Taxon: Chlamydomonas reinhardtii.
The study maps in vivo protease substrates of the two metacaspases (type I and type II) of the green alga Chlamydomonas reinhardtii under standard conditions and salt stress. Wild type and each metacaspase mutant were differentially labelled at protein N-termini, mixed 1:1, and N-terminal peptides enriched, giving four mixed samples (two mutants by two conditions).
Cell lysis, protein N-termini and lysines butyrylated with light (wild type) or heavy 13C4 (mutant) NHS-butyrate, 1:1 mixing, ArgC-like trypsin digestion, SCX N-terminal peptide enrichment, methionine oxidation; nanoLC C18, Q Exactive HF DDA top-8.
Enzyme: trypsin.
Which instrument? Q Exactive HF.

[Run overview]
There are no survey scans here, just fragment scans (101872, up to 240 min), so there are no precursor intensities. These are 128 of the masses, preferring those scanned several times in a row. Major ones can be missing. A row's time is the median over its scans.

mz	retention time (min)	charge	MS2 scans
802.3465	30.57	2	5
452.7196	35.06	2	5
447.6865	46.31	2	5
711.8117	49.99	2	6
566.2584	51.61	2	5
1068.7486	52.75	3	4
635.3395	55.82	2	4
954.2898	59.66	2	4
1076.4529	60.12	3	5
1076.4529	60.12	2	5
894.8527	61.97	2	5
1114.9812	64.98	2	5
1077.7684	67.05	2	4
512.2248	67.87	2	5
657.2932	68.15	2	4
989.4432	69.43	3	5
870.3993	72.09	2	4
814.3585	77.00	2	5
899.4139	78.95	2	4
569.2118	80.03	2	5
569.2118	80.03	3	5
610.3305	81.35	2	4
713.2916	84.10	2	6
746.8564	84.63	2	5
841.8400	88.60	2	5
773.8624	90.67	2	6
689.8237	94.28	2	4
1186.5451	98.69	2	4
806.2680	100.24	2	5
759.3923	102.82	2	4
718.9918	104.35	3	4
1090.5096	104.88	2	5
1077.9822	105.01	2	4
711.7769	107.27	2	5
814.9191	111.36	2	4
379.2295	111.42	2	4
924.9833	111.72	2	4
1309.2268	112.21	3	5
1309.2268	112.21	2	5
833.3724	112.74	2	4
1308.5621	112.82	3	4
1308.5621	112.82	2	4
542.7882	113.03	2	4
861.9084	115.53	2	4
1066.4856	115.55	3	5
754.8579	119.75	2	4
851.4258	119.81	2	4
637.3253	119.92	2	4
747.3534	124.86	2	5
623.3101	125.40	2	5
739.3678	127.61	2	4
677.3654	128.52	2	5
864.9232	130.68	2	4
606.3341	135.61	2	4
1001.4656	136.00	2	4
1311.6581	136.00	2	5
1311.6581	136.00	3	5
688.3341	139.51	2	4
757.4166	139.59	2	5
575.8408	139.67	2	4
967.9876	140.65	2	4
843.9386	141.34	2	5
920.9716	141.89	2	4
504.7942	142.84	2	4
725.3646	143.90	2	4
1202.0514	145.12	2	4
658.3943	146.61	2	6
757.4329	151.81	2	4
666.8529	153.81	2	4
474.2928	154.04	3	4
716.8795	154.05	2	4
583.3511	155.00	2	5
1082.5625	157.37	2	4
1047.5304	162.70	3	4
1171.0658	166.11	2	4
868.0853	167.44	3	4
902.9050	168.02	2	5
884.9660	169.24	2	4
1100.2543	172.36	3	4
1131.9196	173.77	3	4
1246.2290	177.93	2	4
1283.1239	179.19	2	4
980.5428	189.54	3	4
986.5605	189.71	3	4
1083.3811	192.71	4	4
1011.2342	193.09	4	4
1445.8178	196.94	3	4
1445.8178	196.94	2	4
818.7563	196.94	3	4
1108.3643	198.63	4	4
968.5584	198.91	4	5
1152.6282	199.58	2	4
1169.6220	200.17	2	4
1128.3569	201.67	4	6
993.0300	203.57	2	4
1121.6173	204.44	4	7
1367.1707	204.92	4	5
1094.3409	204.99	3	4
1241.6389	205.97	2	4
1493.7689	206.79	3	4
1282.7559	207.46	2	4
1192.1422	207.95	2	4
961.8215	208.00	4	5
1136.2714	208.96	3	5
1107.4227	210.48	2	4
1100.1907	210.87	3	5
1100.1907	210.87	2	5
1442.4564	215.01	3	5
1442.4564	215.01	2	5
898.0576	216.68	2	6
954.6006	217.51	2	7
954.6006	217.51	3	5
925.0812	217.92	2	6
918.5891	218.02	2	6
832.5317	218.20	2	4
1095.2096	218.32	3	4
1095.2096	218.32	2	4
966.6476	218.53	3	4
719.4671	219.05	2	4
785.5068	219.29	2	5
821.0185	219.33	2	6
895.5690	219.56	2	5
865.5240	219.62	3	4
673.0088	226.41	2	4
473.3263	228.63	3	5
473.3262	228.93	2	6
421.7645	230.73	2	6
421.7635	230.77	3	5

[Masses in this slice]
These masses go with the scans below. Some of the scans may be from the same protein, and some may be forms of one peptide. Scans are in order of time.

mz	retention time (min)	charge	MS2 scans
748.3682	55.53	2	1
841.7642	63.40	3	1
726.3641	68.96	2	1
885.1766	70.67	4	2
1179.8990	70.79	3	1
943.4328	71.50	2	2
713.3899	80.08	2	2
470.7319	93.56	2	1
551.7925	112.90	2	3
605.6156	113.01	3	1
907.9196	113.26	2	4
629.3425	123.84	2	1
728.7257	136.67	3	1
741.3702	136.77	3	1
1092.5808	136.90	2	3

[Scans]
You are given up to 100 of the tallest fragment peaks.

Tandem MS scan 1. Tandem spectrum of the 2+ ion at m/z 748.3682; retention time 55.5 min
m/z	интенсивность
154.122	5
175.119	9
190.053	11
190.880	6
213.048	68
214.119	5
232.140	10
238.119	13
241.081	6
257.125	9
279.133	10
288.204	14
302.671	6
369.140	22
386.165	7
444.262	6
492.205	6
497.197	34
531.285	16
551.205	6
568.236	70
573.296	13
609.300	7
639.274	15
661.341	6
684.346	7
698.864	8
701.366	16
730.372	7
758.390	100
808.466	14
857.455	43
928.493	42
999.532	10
Candidate: [Gln->pyro-Glu]-QEQQAAVGGGAAAAAGR
Chance of being right: 99%
Peak labels: y1 (175.119), internal VGG (214.119), y2 (232.140), b2 (241.081), internal QQ (257.125), b3 (369.140), internal EQQ (386.165), b4 (497.197), b5-17 (551.205), b5 (568.236), b6 (639.274), y9-17 (684.346), y9 (701.366), y10 (758.390), y11 (857.455), y12 (928.493), y13 (999.532)

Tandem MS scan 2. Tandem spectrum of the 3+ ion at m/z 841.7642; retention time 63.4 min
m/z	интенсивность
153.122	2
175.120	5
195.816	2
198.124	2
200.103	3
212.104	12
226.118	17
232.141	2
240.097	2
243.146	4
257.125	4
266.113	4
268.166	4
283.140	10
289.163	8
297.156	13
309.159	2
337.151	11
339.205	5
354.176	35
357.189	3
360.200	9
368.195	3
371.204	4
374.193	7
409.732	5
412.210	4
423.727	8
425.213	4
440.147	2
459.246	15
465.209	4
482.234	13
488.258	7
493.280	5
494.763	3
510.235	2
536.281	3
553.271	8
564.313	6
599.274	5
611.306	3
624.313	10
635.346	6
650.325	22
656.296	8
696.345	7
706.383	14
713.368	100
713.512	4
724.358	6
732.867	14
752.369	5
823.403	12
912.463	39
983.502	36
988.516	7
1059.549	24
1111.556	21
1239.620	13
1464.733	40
Candidate: NPAAPAQPVAAAPQQQAAQPQQAGGR
Chance of being right: 99%
Peak labels: y1 (175.120), internal QP-28 (198.124), internal AQ (200.103), b2 (212.104), internal QP (226.118), y2 (232.141), internal QQ (257.125), b3-17 (266.113), internal PVA (268.166), b3 (283.140), y3 (289.163), internal PAQ (297.156), b4-17 (337.151), internal PVAA (339.205), b4 (354.176), y7^2 (357.189), y4 (360.200), internal APAQ (368.195), internal APQQ (425.213), internal PQQQ (482.234), y5 (488.258), internal PAQPV (493.280), internal PAAPAQ (536.281), internal PQQQA (553.271), internal PAQPVA (564.313), internal PQQQAA (624.313), b7 (650.325), y7-17 (696.345), y7 (713.368), y14-17^2 (724.358), y14^2 (732.867), y9 (912.463), y10 (983.502), b11 (988.516), b12 (1059.549), y11 (1111.556), y12 (1239.620), y14 (1464.733)

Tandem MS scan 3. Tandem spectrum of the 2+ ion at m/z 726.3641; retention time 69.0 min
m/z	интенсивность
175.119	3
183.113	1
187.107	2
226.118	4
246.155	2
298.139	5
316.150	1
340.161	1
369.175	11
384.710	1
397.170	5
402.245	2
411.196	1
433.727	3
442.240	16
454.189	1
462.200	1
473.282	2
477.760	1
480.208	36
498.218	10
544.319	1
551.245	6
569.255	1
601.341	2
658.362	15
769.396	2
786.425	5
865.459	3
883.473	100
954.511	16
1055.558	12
Candidate: [Gln->pyro-Glu]-QADVTAPQGGAAGVAR
Chance of being right: 99%
Peak labels: y1 (175.119), internal PQ (226.118), y2 (246.155), internal DVT-18 (298.139), internal DVT (316.150), internal PQGG (340.161), a4 (369.175), b4 (397.170), y4 (402.245), internal PQGGA (411.196), y10-17^2 (433.727), y10^2 (442.240), y5 (473.282), y11^2 (477.760), b5-18 (480.208), b5 (498.218), y6 (544.319), b6-18 (551.245), b6 (569.255), y7 (601.341), y8 (658.362), y9-17 (769.396), y9 (786.425), y10 (883.473), y11 (954.511), y12 (1055.558)

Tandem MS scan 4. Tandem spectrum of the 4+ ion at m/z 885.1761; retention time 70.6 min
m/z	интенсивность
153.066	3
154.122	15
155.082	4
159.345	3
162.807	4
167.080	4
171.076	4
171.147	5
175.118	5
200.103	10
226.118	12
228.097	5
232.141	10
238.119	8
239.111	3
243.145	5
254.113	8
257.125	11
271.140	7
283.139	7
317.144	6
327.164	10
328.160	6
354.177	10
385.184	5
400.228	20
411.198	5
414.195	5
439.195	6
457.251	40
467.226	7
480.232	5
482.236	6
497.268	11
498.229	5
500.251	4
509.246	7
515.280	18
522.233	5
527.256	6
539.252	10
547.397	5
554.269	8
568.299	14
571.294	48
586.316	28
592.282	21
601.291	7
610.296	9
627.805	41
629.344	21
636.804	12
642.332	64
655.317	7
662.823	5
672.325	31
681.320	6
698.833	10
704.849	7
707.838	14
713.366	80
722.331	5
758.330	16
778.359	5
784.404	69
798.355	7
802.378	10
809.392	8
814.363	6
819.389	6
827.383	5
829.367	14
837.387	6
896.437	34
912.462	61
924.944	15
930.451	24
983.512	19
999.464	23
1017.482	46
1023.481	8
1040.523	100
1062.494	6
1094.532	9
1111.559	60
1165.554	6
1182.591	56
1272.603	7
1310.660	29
Candidate: TSGAK[Butyryl]ASEQSPSAAASTSGPQQQQAAGAQAAANGPAGR
Chance of being right: 90%
Peak labels: internal GP (155.082), b2-18 (171.076), y1 (175.118), internal QA (200.103), internal PQ (226.118), b3-18 (228.097), y2 (232.141), internal QQ (257.125), internal QAA (271.140), internal GPQ (283.139), b4 (317.144), internal PSAA (327.164), internal QQA (328.160), internal PQQ (354.177), internal QQQ (385.184), y4 (400.228), internal GPQQ (411.198), y5 (457.251), internal PQQQ (482.236), b5-18 (497.268), b10^2 (509.246), b5 (515.280), y6-17 (554.269), b6-18 (568.299), y6 (571.294), b6 (586.316), b12-18^2 (592.282), b12^2 (601.291), internal PQQQQ (610.296), b13-18^2 (627.805), b13^2 (636.804), y7 (642.332), b14^2 (672.325), b15-18^2 (698.833), b15^2 (707.838), y8 (713.366), y9 (784.404), y19^2 (896.437), y10 (912.462), y20^2 (924.944), b9 (930.451), y11 (983.512), b10-18 (999.464), b10 (1017.482), y12-17 (1023.481), y12 (1040.523), y23^2 (1062.494), y13-17 (1094.532), y13 (1111.559), y14-17 (1165.554), y14 (1182.591), b13 (1272.603), y15 (1310.660)

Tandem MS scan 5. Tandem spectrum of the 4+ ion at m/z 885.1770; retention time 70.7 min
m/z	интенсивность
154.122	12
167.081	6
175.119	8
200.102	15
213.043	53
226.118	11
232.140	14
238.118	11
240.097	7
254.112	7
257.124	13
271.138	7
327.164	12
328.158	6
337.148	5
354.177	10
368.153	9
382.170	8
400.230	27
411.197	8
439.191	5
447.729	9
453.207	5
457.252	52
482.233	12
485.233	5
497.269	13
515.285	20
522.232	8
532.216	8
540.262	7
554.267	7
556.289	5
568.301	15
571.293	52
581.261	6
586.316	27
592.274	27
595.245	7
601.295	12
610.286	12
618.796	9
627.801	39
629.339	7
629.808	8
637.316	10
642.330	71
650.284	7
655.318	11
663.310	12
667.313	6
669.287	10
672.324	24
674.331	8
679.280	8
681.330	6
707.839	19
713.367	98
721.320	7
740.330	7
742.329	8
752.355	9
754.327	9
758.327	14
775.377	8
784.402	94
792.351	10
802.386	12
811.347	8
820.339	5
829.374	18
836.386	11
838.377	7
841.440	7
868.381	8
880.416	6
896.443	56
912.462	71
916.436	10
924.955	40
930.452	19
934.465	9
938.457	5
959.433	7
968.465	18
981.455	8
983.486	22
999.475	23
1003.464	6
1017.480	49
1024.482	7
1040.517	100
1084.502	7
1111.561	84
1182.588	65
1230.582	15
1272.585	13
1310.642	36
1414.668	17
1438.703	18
The same precursor as scan 4 and at about the same time. The peaks in common include scan 4's y9, y10, y12, y13, y14, y15, y19^2 and y20^2.
Candidate: TSGAK[Butyryl]ASEQSPSAAASTSGPQQQQAAGAQAAANGPAGR
Chance of being right: 90%
Peak labels: y1 (175.119), internal QA (200.102), internal PQ (226.118), y2 (232.140), internal QQ (257.124), internal QAA (271.138), internal PSAA (327.164), internal QQA (328.158), internal PQQ (354.177), y4 (400.230), internal GPQQ (411.197), y5 (457.252), internal PQQQ (482.233), internal PSAAAS (485.233), b5-18 (497.269), b5 (515.285), y6-17 (554.267), y13^2 (556.289), b6-18 (568.301), y6 (571.293), b6 (586.316), b12-18^2 (592.274), b12^2 (601.295), b13-18^2 (627.801), y7 (642.330), b14-18^2 (663.310), b14^2 (672.324), internal PQQQQA (681.330), b15^2 (707.839), y8 (713.367), y17-17^2 (775.377), y9 (784.402), b8 (802.386), b18-18^2 (836.386), y19^2 (896.443), y10 (912.462), y20-17^2 (916.436), y20^2 (924.955), b9 (930.452), y21^2 (968.465), y11 (983.486), b10-18 (999.475), b10 (1017.480), y12 (1040.517), y13 (1111.561), y14 (1182.588), b13 (1272.585), y15 (1310.642), b15 (1414.668), y16 (1438.703)

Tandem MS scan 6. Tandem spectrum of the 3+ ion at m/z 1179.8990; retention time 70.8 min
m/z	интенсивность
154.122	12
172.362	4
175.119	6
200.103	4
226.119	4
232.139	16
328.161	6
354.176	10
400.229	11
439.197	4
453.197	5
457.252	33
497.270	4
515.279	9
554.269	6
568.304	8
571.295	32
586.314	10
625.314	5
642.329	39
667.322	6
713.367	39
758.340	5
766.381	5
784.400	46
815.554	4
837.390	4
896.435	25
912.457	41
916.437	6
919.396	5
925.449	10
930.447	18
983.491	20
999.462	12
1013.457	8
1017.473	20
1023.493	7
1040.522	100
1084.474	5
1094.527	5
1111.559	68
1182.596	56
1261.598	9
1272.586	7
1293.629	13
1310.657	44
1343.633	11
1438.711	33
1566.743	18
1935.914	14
The same neutral mass as scan 4, at another charge and at about the same time. The peaks in common include that scan's y9, y10, y11, y12, y13, y14, y15 and y19^2.
Candidate: TSGAK[Butyryl]ASEQSPSAAASTSGPQQQQAAGAQAAANGPAGR
Chance of being right: 90%
Peak labels: y1 (175.119), internal QA (200.103), internal PQ (226.119), y2 (232.139), internal QQA (328.161), internal PQQ (354.176), y4 (400.229), y5 (457.252), b5-18 (497.270), b5 (515.279), y6-17 (554.269), b6-18 (568.304), y6 (571.295), b6 (586.314), y7-17 (625.314), y7 (642.329), y8 (713.367), y9 (784.400), y19^2 (896.435), y10 (912.457), y20-17^2 (916.437), b9 (930.447), y11 (983.491), b10-18 (999.462), b10 (1017.473), y12-17 (1023.493), y12 (1040.522), y13-17 (1094.527), y13 (1111.559), y14 (1182.596), b13 (1272.586), y15-17 (1293.629), y15 (1310.657), b14 (1343.633), y16 (1438.711), y17 (1566.743), y21 (1935.914)

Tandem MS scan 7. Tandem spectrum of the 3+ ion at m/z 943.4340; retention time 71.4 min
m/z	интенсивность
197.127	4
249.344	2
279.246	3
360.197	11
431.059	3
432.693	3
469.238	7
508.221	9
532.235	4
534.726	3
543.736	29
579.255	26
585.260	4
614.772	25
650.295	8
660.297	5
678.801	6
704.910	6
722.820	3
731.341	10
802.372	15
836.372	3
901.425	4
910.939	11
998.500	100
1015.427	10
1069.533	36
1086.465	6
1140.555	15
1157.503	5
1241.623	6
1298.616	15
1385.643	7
Candidate: TPQAAGSTDADAAAAGSSGTAAPVAAANDAGGR
Chance of being right: 90%
Peak labels: internal PV (197.127), y4 (360.197), b5 (469.238), y7 (660.297), y8 (731.341), y9 (802.372), y11 (998.500), b11 (1015.427), y12 (1069.533), b12 (1086.465), b13 (1157.503), y14 (1241.623)

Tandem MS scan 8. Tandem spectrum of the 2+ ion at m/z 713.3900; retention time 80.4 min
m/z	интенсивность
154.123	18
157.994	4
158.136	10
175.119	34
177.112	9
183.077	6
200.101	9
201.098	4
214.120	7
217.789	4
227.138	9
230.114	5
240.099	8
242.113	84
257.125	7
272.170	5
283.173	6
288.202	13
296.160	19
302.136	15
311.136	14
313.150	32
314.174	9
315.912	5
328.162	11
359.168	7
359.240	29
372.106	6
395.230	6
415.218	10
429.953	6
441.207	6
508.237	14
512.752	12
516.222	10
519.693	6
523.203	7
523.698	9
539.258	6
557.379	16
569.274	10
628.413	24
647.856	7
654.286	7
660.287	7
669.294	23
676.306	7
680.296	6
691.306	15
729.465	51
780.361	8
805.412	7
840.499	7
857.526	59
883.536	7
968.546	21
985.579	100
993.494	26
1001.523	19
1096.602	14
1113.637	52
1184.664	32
Candidate: SPGAAGVLARHHPR
Chance of being right: 25%
Peak labels: y1 (175.119), internal GAA (200.101), a3 (214.120), b3 (242.113), internal GAAG (257.125), y2 (272.170), b4 (313.150), b6 (441.207), y8-17 (968.546), y8 (985.579), y10-17 (1096.602), y10 (1113.637), y11 (1184.664)

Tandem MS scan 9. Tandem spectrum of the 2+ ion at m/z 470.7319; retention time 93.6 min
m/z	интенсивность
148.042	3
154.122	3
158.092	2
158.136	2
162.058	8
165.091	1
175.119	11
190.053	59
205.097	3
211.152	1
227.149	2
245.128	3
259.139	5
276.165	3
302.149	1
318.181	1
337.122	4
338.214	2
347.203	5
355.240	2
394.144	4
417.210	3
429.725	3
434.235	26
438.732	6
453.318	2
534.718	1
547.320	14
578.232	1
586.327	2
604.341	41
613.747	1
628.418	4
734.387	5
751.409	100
Candidate: [Acetyl]-M[Oxidation]FGLSATR
Chance of being right: 99%
Peak labels: y1-17 (158.092), a1 (162.058), y1 (175.119), b1 (190.053), internal FG (205.097), y2-17 (259.139), y2 (276.165), internal FGL (318.181), b2 (337.122), y3 (347.203), b3 (394.144), y4-17 (417.210), y4 (434.235), parent-64^2 (438.732), y5 (547.320), y6-18 (586.327), y6 (604.341), y7-17 (734.387), y7 (751.409)

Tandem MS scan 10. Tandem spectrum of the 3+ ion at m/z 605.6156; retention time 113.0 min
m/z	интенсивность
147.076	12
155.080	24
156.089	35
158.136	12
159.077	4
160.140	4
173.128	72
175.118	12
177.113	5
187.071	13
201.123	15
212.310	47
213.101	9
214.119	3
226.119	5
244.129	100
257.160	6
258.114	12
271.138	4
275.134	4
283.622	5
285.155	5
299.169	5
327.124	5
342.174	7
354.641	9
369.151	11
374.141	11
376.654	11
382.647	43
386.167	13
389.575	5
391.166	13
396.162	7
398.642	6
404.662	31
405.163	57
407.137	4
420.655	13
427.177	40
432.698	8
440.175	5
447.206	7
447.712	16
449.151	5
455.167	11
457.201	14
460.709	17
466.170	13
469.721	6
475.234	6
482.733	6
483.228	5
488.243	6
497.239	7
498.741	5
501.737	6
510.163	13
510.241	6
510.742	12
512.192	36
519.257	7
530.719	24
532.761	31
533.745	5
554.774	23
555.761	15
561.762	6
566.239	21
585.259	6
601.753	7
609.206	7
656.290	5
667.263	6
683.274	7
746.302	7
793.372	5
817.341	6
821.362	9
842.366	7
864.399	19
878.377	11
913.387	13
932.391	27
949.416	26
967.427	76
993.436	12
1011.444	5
Candidate: DAAQAQADAAM[Oxidation]AAAAAGVPGA
Chance of being right: 90%
Peak labels: y2 (147.076), a2 (159.077), b2 (187.071), y3-18 (226.119), y3 (244.129), b4 (386.167), b5-17 (440.175), b5 (457.201), b6 (585.259), b7 (656.290), b9 (842.366), b10 (913.387)

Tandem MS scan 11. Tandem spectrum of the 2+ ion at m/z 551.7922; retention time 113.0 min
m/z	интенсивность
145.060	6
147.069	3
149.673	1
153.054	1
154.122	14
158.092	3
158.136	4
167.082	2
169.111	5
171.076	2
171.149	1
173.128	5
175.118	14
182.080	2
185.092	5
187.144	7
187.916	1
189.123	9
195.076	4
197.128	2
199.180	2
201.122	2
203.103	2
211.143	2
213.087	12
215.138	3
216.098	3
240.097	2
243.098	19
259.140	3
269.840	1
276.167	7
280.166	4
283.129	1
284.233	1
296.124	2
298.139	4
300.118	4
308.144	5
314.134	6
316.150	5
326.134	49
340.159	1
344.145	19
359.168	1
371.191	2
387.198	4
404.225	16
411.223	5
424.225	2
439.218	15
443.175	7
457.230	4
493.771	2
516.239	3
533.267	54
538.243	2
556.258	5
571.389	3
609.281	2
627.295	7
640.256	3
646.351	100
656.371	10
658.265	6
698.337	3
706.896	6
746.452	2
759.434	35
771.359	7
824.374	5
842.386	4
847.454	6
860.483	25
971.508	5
Candidate: [Acetyl]-AETLLEQTR
Chance of being right: 99%
Peak labels: y1-17 (158.092), y1 (175.118), internal TL-28 (187.144), internal TL-18 (197.128), internal TL (215.138), b2 (243.098), y2-17 (259.140), y2 (276.167), a3 (316.150), b3-18 (326.134), b3 (344.145), internal LEQ (371.191), y3-17 (387.198), y3 (404.225), b4-18 (439.218), b4 (457.230), y4-17 (516.239), y4 (533.267), y5 (646.351), y6 (759.434), y7 (860.483), y8-18 (971.508)

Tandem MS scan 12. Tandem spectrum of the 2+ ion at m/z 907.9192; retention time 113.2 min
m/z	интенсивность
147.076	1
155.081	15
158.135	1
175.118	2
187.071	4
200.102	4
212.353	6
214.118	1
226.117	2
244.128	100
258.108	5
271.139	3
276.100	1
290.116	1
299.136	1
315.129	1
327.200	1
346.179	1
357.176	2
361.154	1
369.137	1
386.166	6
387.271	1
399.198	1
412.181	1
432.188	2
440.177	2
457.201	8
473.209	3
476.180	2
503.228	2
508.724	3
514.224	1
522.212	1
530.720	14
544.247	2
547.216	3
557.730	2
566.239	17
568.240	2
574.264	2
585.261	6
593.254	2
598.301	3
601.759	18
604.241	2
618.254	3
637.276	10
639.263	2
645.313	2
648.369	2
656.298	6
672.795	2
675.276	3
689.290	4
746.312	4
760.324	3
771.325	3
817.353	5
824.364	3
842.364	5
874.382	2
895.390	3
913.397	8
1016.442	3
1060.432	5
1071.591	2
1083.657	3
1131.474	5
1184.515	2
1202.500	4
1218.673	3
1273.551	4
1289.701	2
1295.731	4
The same neutral mass as scan 10, at another charge and at about the same time. Shared peaks include scan 10's b4, b5, b6, b7, b9, b10, y2 and y3.
Candidate: DAAQAQADAAM[Oxidation]AAAAAGVPGA
Chance of being right: 99%
Peak labels: y2 (147.076), internal PG (155.081), b2 (187.071), internal AQ (200.102), internal AAA (214.118), y3-18 (226.117), y3 (244.128), b3 (258.108), internal AAQ (271.139), internal AAM[Oxidation] (290.116), internal QAD (315.129), internal AAM[Oxidation]A (361.154), b4-17 (369.137), b4 (386.166), internal AQAQ (399.198), b5-17 (440.177), b5 (457.201), b6-17 (568.240), b6 (585.261), b7 (656.298), b8 (771.325), b9 (842.364), b10-18 (895.390), b10 (913.397), b11 (1060.432), b12 (1131.474), b13 (1202.500), b14 (1273.551)

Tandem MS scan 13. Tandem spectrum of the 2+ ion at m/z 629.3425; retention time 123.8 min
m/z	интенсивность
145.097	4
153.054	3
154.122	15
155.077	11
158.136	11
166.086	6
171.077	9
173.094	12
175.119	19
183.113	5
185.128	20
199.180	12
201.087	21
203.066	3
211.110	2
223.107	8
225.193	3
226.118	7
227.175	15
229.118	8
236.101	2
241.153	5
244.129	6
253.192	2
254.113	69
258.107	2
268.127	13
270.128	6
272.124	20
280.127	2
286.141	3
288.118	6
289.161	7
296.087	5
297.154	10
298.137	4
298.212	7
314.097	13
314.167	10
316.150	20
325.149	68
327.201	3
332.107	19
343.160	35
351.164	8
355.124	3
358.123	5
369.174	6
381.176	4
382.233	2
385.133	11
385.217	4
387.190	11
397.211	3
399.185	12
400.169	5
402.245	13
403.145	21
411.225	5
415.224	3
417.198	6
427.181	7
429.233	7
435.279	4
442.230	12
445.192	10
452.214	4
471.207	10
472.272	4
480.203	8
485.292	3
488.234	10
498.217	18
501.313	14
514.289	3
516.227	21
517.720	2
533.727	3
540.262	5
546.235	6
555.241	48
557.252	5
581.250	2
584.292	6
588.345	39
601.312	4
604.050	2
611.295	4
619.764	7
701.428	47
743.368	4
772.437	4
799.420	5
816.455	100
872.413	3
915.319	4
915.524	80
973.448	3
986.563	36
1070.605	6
Candidate: [Acetyl]-GATAVDLSVINR
Chance of being right: 99%
Peak labels: b2 (171.077), y1 (175.119), internal DL (229.118), a3 (244.129), b3-18 (254.113), b3 (272.124), internal AVD (286.141), y2 (289.161), internal DLS-18 (298.137), internal DLS (316.150), b4-18 (325.149), internal VIN (327.201), b4 (343.160), y3-17 (385.217), internal TAVD (387.190), y3 (402.245), b5 (442.230), y4 (501.313), b6 (557.252), y5 (588.345), y6 (701.428), y7 (816.455), y8 (915.524), y9 (986.563)

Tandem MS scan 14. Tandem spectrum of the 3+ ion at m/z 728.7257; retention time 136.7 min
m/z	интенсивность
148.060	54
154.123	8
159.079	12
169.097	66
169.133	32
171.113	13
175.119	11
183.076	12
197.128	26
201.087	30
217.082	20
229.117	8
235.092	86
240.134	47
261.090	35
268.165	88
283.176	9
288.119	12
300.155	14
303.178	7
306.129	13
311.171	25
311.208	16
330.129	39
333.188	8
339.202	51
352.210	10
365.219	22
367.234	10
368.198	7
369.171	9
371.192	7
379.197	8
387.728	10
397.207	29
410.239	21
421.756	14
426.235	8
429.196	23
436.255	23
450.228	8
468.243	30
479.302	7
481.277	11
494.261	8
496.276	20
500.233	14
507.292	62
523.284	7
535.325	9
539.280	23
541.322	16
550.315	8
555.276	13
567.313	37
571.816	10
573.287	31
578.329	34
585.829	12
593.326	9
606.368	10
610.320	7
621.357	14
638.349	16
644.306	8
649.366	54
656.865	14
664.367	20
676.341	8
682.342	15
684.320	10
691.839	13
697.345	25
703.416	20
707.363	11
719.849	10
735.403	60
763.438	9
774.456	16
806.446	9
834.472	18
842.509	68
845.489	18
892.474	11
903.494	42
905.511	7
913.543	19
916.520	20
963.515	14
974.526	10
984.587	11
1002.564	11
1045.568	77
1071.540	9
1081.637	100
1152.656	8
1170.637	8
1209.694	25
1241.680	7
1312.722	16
Candidate: AAPAPVAAPVAEPVAVEAPAVASE
Chance of being right: 99%
Peak labels: y1 (148.060), y2-18 (217.082), y2 (235.092), b3 (240.134), internal APV (268.165), a4 (283.176), y3-18 (288.119), internal VAE (300.155), y3 (306.129), b4 (311.171), internal APVA (339.202), internal PAPV (365.219), internal PVAV (367.234), internal AVEA (371.192), internal PVAE (397.207), internal PAVAS (426.235), internal PAPVA (436.255), internal PVAEP (494.261), internal PVAVE (496.276), b6 (507.292), internal PVAAPV (535.325), y6-18 (555.276), internal PVAVEA (567.313), y6 (573.287), b7 (578.329), internal PVAEPV (593.326), b8 (649.366), b10 (845.489), b11 (916.520), b12 (1045.568), b14 (1241.680), b15 (1312.722)

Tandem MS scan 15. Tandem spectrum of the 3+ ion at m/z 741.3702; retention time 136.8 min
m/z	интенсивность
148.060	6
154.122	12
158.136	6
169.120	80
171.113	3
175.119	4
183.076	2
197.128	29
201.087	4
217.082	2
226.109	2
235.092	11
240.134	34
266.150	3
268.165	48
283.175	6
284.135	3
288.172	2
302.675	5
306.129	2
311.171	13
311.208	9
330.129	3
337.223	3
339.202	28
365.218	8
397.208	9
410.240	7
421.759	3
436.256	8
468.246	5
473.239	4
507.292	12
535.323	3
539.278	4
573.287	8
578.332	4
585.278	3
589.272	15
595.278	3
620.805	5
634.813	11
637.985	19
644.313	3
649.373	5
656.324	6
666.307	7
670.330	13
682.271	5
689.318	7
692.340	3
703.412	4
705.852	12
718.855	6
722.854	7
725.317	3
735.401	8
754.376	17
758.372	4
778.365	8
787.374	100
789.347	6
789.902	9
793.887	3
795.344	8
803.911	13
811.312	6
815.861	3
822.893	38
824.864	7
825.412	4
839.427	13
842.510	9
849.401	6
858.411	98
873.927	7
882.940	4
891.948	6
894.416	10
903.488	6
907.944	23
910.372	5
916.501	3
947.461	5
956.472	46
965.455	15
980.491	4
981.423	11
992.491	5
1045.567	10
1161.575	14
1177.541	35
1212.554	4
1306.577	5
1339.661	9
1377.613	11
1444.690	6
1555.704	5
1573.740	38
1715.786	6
Against scan 14, this peptide measures about 37.93 Da heavier. The peaks in common include that scan's b6, b7, b8, b12, y1, y2, y3 and y6.
Candidate: AAPAPVAAPVAEPVAVEAPAVASE, carrying a calcium ion in place of two protons (+37.947 Da) at an undetermined site
Chance of being right: 90%
Peak labels: y1 (148.060), y2-18 (217.082), y2 (235.092), b3 (240.134), a4 (283.175), y3 (306.129), b4 (311.171), b6 (507.292), y6 (573.287), b7 (578.332), b8 (649.373), y8 (811.312), y10 (981.423), b12 (1045.567), y12 (1177.541), y13 (1306.577), y14 (1377.613), y16 (1573.740)

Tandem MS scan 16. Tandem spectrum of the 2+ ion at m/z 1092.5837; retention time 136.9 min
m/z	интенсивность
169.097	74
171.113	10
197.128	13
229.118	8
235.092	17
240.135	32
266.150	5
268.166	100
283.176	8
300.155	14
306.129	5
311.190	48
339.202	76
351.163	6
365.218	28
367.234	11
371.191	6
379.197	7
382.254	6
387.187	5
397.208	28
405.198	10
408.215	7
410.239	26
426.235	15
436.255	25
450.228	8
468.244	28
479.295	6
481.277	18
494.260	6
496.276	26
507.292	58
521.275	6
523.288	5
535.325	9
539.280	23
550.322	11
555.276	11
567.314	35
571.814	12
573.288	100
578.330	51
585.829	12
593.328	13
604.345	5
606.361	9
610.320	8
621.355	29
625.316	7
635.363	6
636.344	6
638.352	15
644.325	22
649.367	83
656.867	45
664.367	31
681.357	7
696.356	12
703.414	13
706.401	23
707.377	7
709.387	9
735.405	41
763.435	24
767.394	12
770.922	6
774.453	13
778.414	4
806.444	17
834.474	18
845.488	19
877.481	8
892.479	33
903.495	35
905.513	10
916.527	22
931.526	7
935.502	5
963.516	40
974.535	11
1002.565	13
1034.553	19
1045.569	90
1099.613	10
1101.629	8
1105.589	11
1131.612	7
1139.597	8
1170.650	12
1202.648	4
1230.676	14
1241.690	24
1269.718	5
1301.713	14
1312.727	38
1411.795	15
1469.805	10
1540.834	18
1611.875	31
The same neutral mass as scan 14, at another charge and at about the same time. The peaks in common include scan 14's b10, b11, b12, b14, b15, y2, y3 and y6.
Candidate: AAPAPVAAPVAEPVAVEAPAVASE
Chance of being right: 99%
Peak labels: y2 (235.092), b3 (240.135), internal PAP (266.150), internal APV (268.166), internal VAE (300.155), y3 (306.129), internal APVA (339.202), internal PAPV (365.218), internal PVAV (367.234), internal AVEA (371.191), y4-18 (387.187), internal PVAE (397.208), y4 (405.198), internal PAVAS (426.235), internal PAPVA (436.255), a6 (479.295), internal PVAEP (494.260), internal PVAVE (496.276), b6 (507.292), internal PVAAPV (535.325), y6-18 (555.276), internal PVAVEA (567.314), y6 (573.288), b7 (578.330), internal PVAEPV (593.328), y7 (644.325), b8 (649.367), b10 (845.488), b11 (916.527), b12 (1045.569), y12 (1139.597), b14 (1241.690), b15 (1312.727), b16 (1411.795), b17 (1540.834), b18 (1611.875)

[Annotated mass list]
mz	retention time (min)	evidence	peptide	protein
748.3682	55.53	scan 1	[Gln->pyro-Glu]-QEQQAAVGGGAAAAAGR	RBR-type E3 ubiquitin transferase (A0A2K3DT04)
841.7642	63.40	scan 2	NPAAPAQPVAAAPQQQAAQPQQAGGR	ATP-dependent RNA helicase (A0A2K3CTK9)
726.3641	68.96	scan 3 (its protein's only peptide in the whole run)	[Gln->pyro-Glu]-QADVTAPQGGAAGVAR	VASt domain-containing protein (A0A2K3CQX9) (rests on one peptide)
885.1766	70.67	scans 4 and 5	TSGAK[Butyryl]ASEQSPSAAASTSGPQQQQAAGAQAAANGPAGR	ATP-dependent RNA helicase (A0A2K3CTK9)
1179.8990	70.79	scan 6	TSGAK[Butyryl]ASEQSPSAAASTSGPQQQQAAGAQAAANGPAGR	ATP-dependent RNA helicase (A0A2K3CTK9)
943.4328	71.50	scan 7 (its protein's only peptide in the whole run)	TPQAAGSTDADAAAAGSSGTAAPVAAANDAGGR	Uncharacterized protein (A0A2K3CVA7) (rests on one peptide)
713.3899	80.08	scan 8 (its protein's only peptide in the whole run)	SPGAAGVLARHHPR (only a guess)	Uncharacterized protein (A0A2K3E5X5), if the peptide is right (rests on one peptide)
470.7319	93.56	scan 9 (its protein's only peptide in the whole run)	[Acetyl]-M[Oxidation]FGLSATR	Uncharacterized protein (A8I3T3) (rests on one peptide)
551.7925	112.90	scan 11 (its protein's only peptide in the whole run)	[Acetyl]-AETLLEQTR	Splicing factor 3a, subunit 3 (A0A2K3DQQ7) (rests on one peptide)
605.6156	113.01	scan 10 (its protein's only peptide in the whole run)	DAAQAQADAAM[Oxidation]AAAAAGVPGA	Uncharacterized protein (A8IJC4) (rests on one peptide)
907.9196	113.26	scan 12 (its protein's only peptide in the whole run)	DAAQAQADAAM[Oxidation]AAAAAGVPGA	Uncharacterized protein (A8IJC4) (rests on one peptide)
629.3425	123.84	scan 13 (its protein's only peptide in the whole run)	[Acetyl]-GATAVDLSVINR	Conserved oligomeric Golgi complex subunit 4 (A0A2K3DQ69) (rests on one peptide)
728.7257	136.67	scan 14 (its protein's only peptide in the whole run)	AAPAPVAAPVAEPVAVEAPAVASE	Uncharacterized protein (A0A2K3CZN2) (rests on one peptide)
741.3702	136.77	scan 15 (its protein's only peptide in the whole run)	AAPAPVAAPVAEPVAVEAPAVASE with a calcium ion in place of two protons (+37.947 Da); the site is not settled	Uncharacterized protein (A0A2K3CZN2) (rests on one peptide)
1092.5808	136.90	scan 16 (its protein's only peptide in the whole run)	AAPAPVAAPVAEPVAVEAPAVASE	Uncharacterized protein (A0A2K3CZN2) (rests on one peptide)

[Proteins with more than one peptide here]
- Scans 2, 4, 5 and 6: 2 peptides of ATP-dependent RNA helicase (CHLRE_16g661900v5, A0A2K3CTK9). These scans cover residues 618-643 and 1201-1238 of its 1447 residues.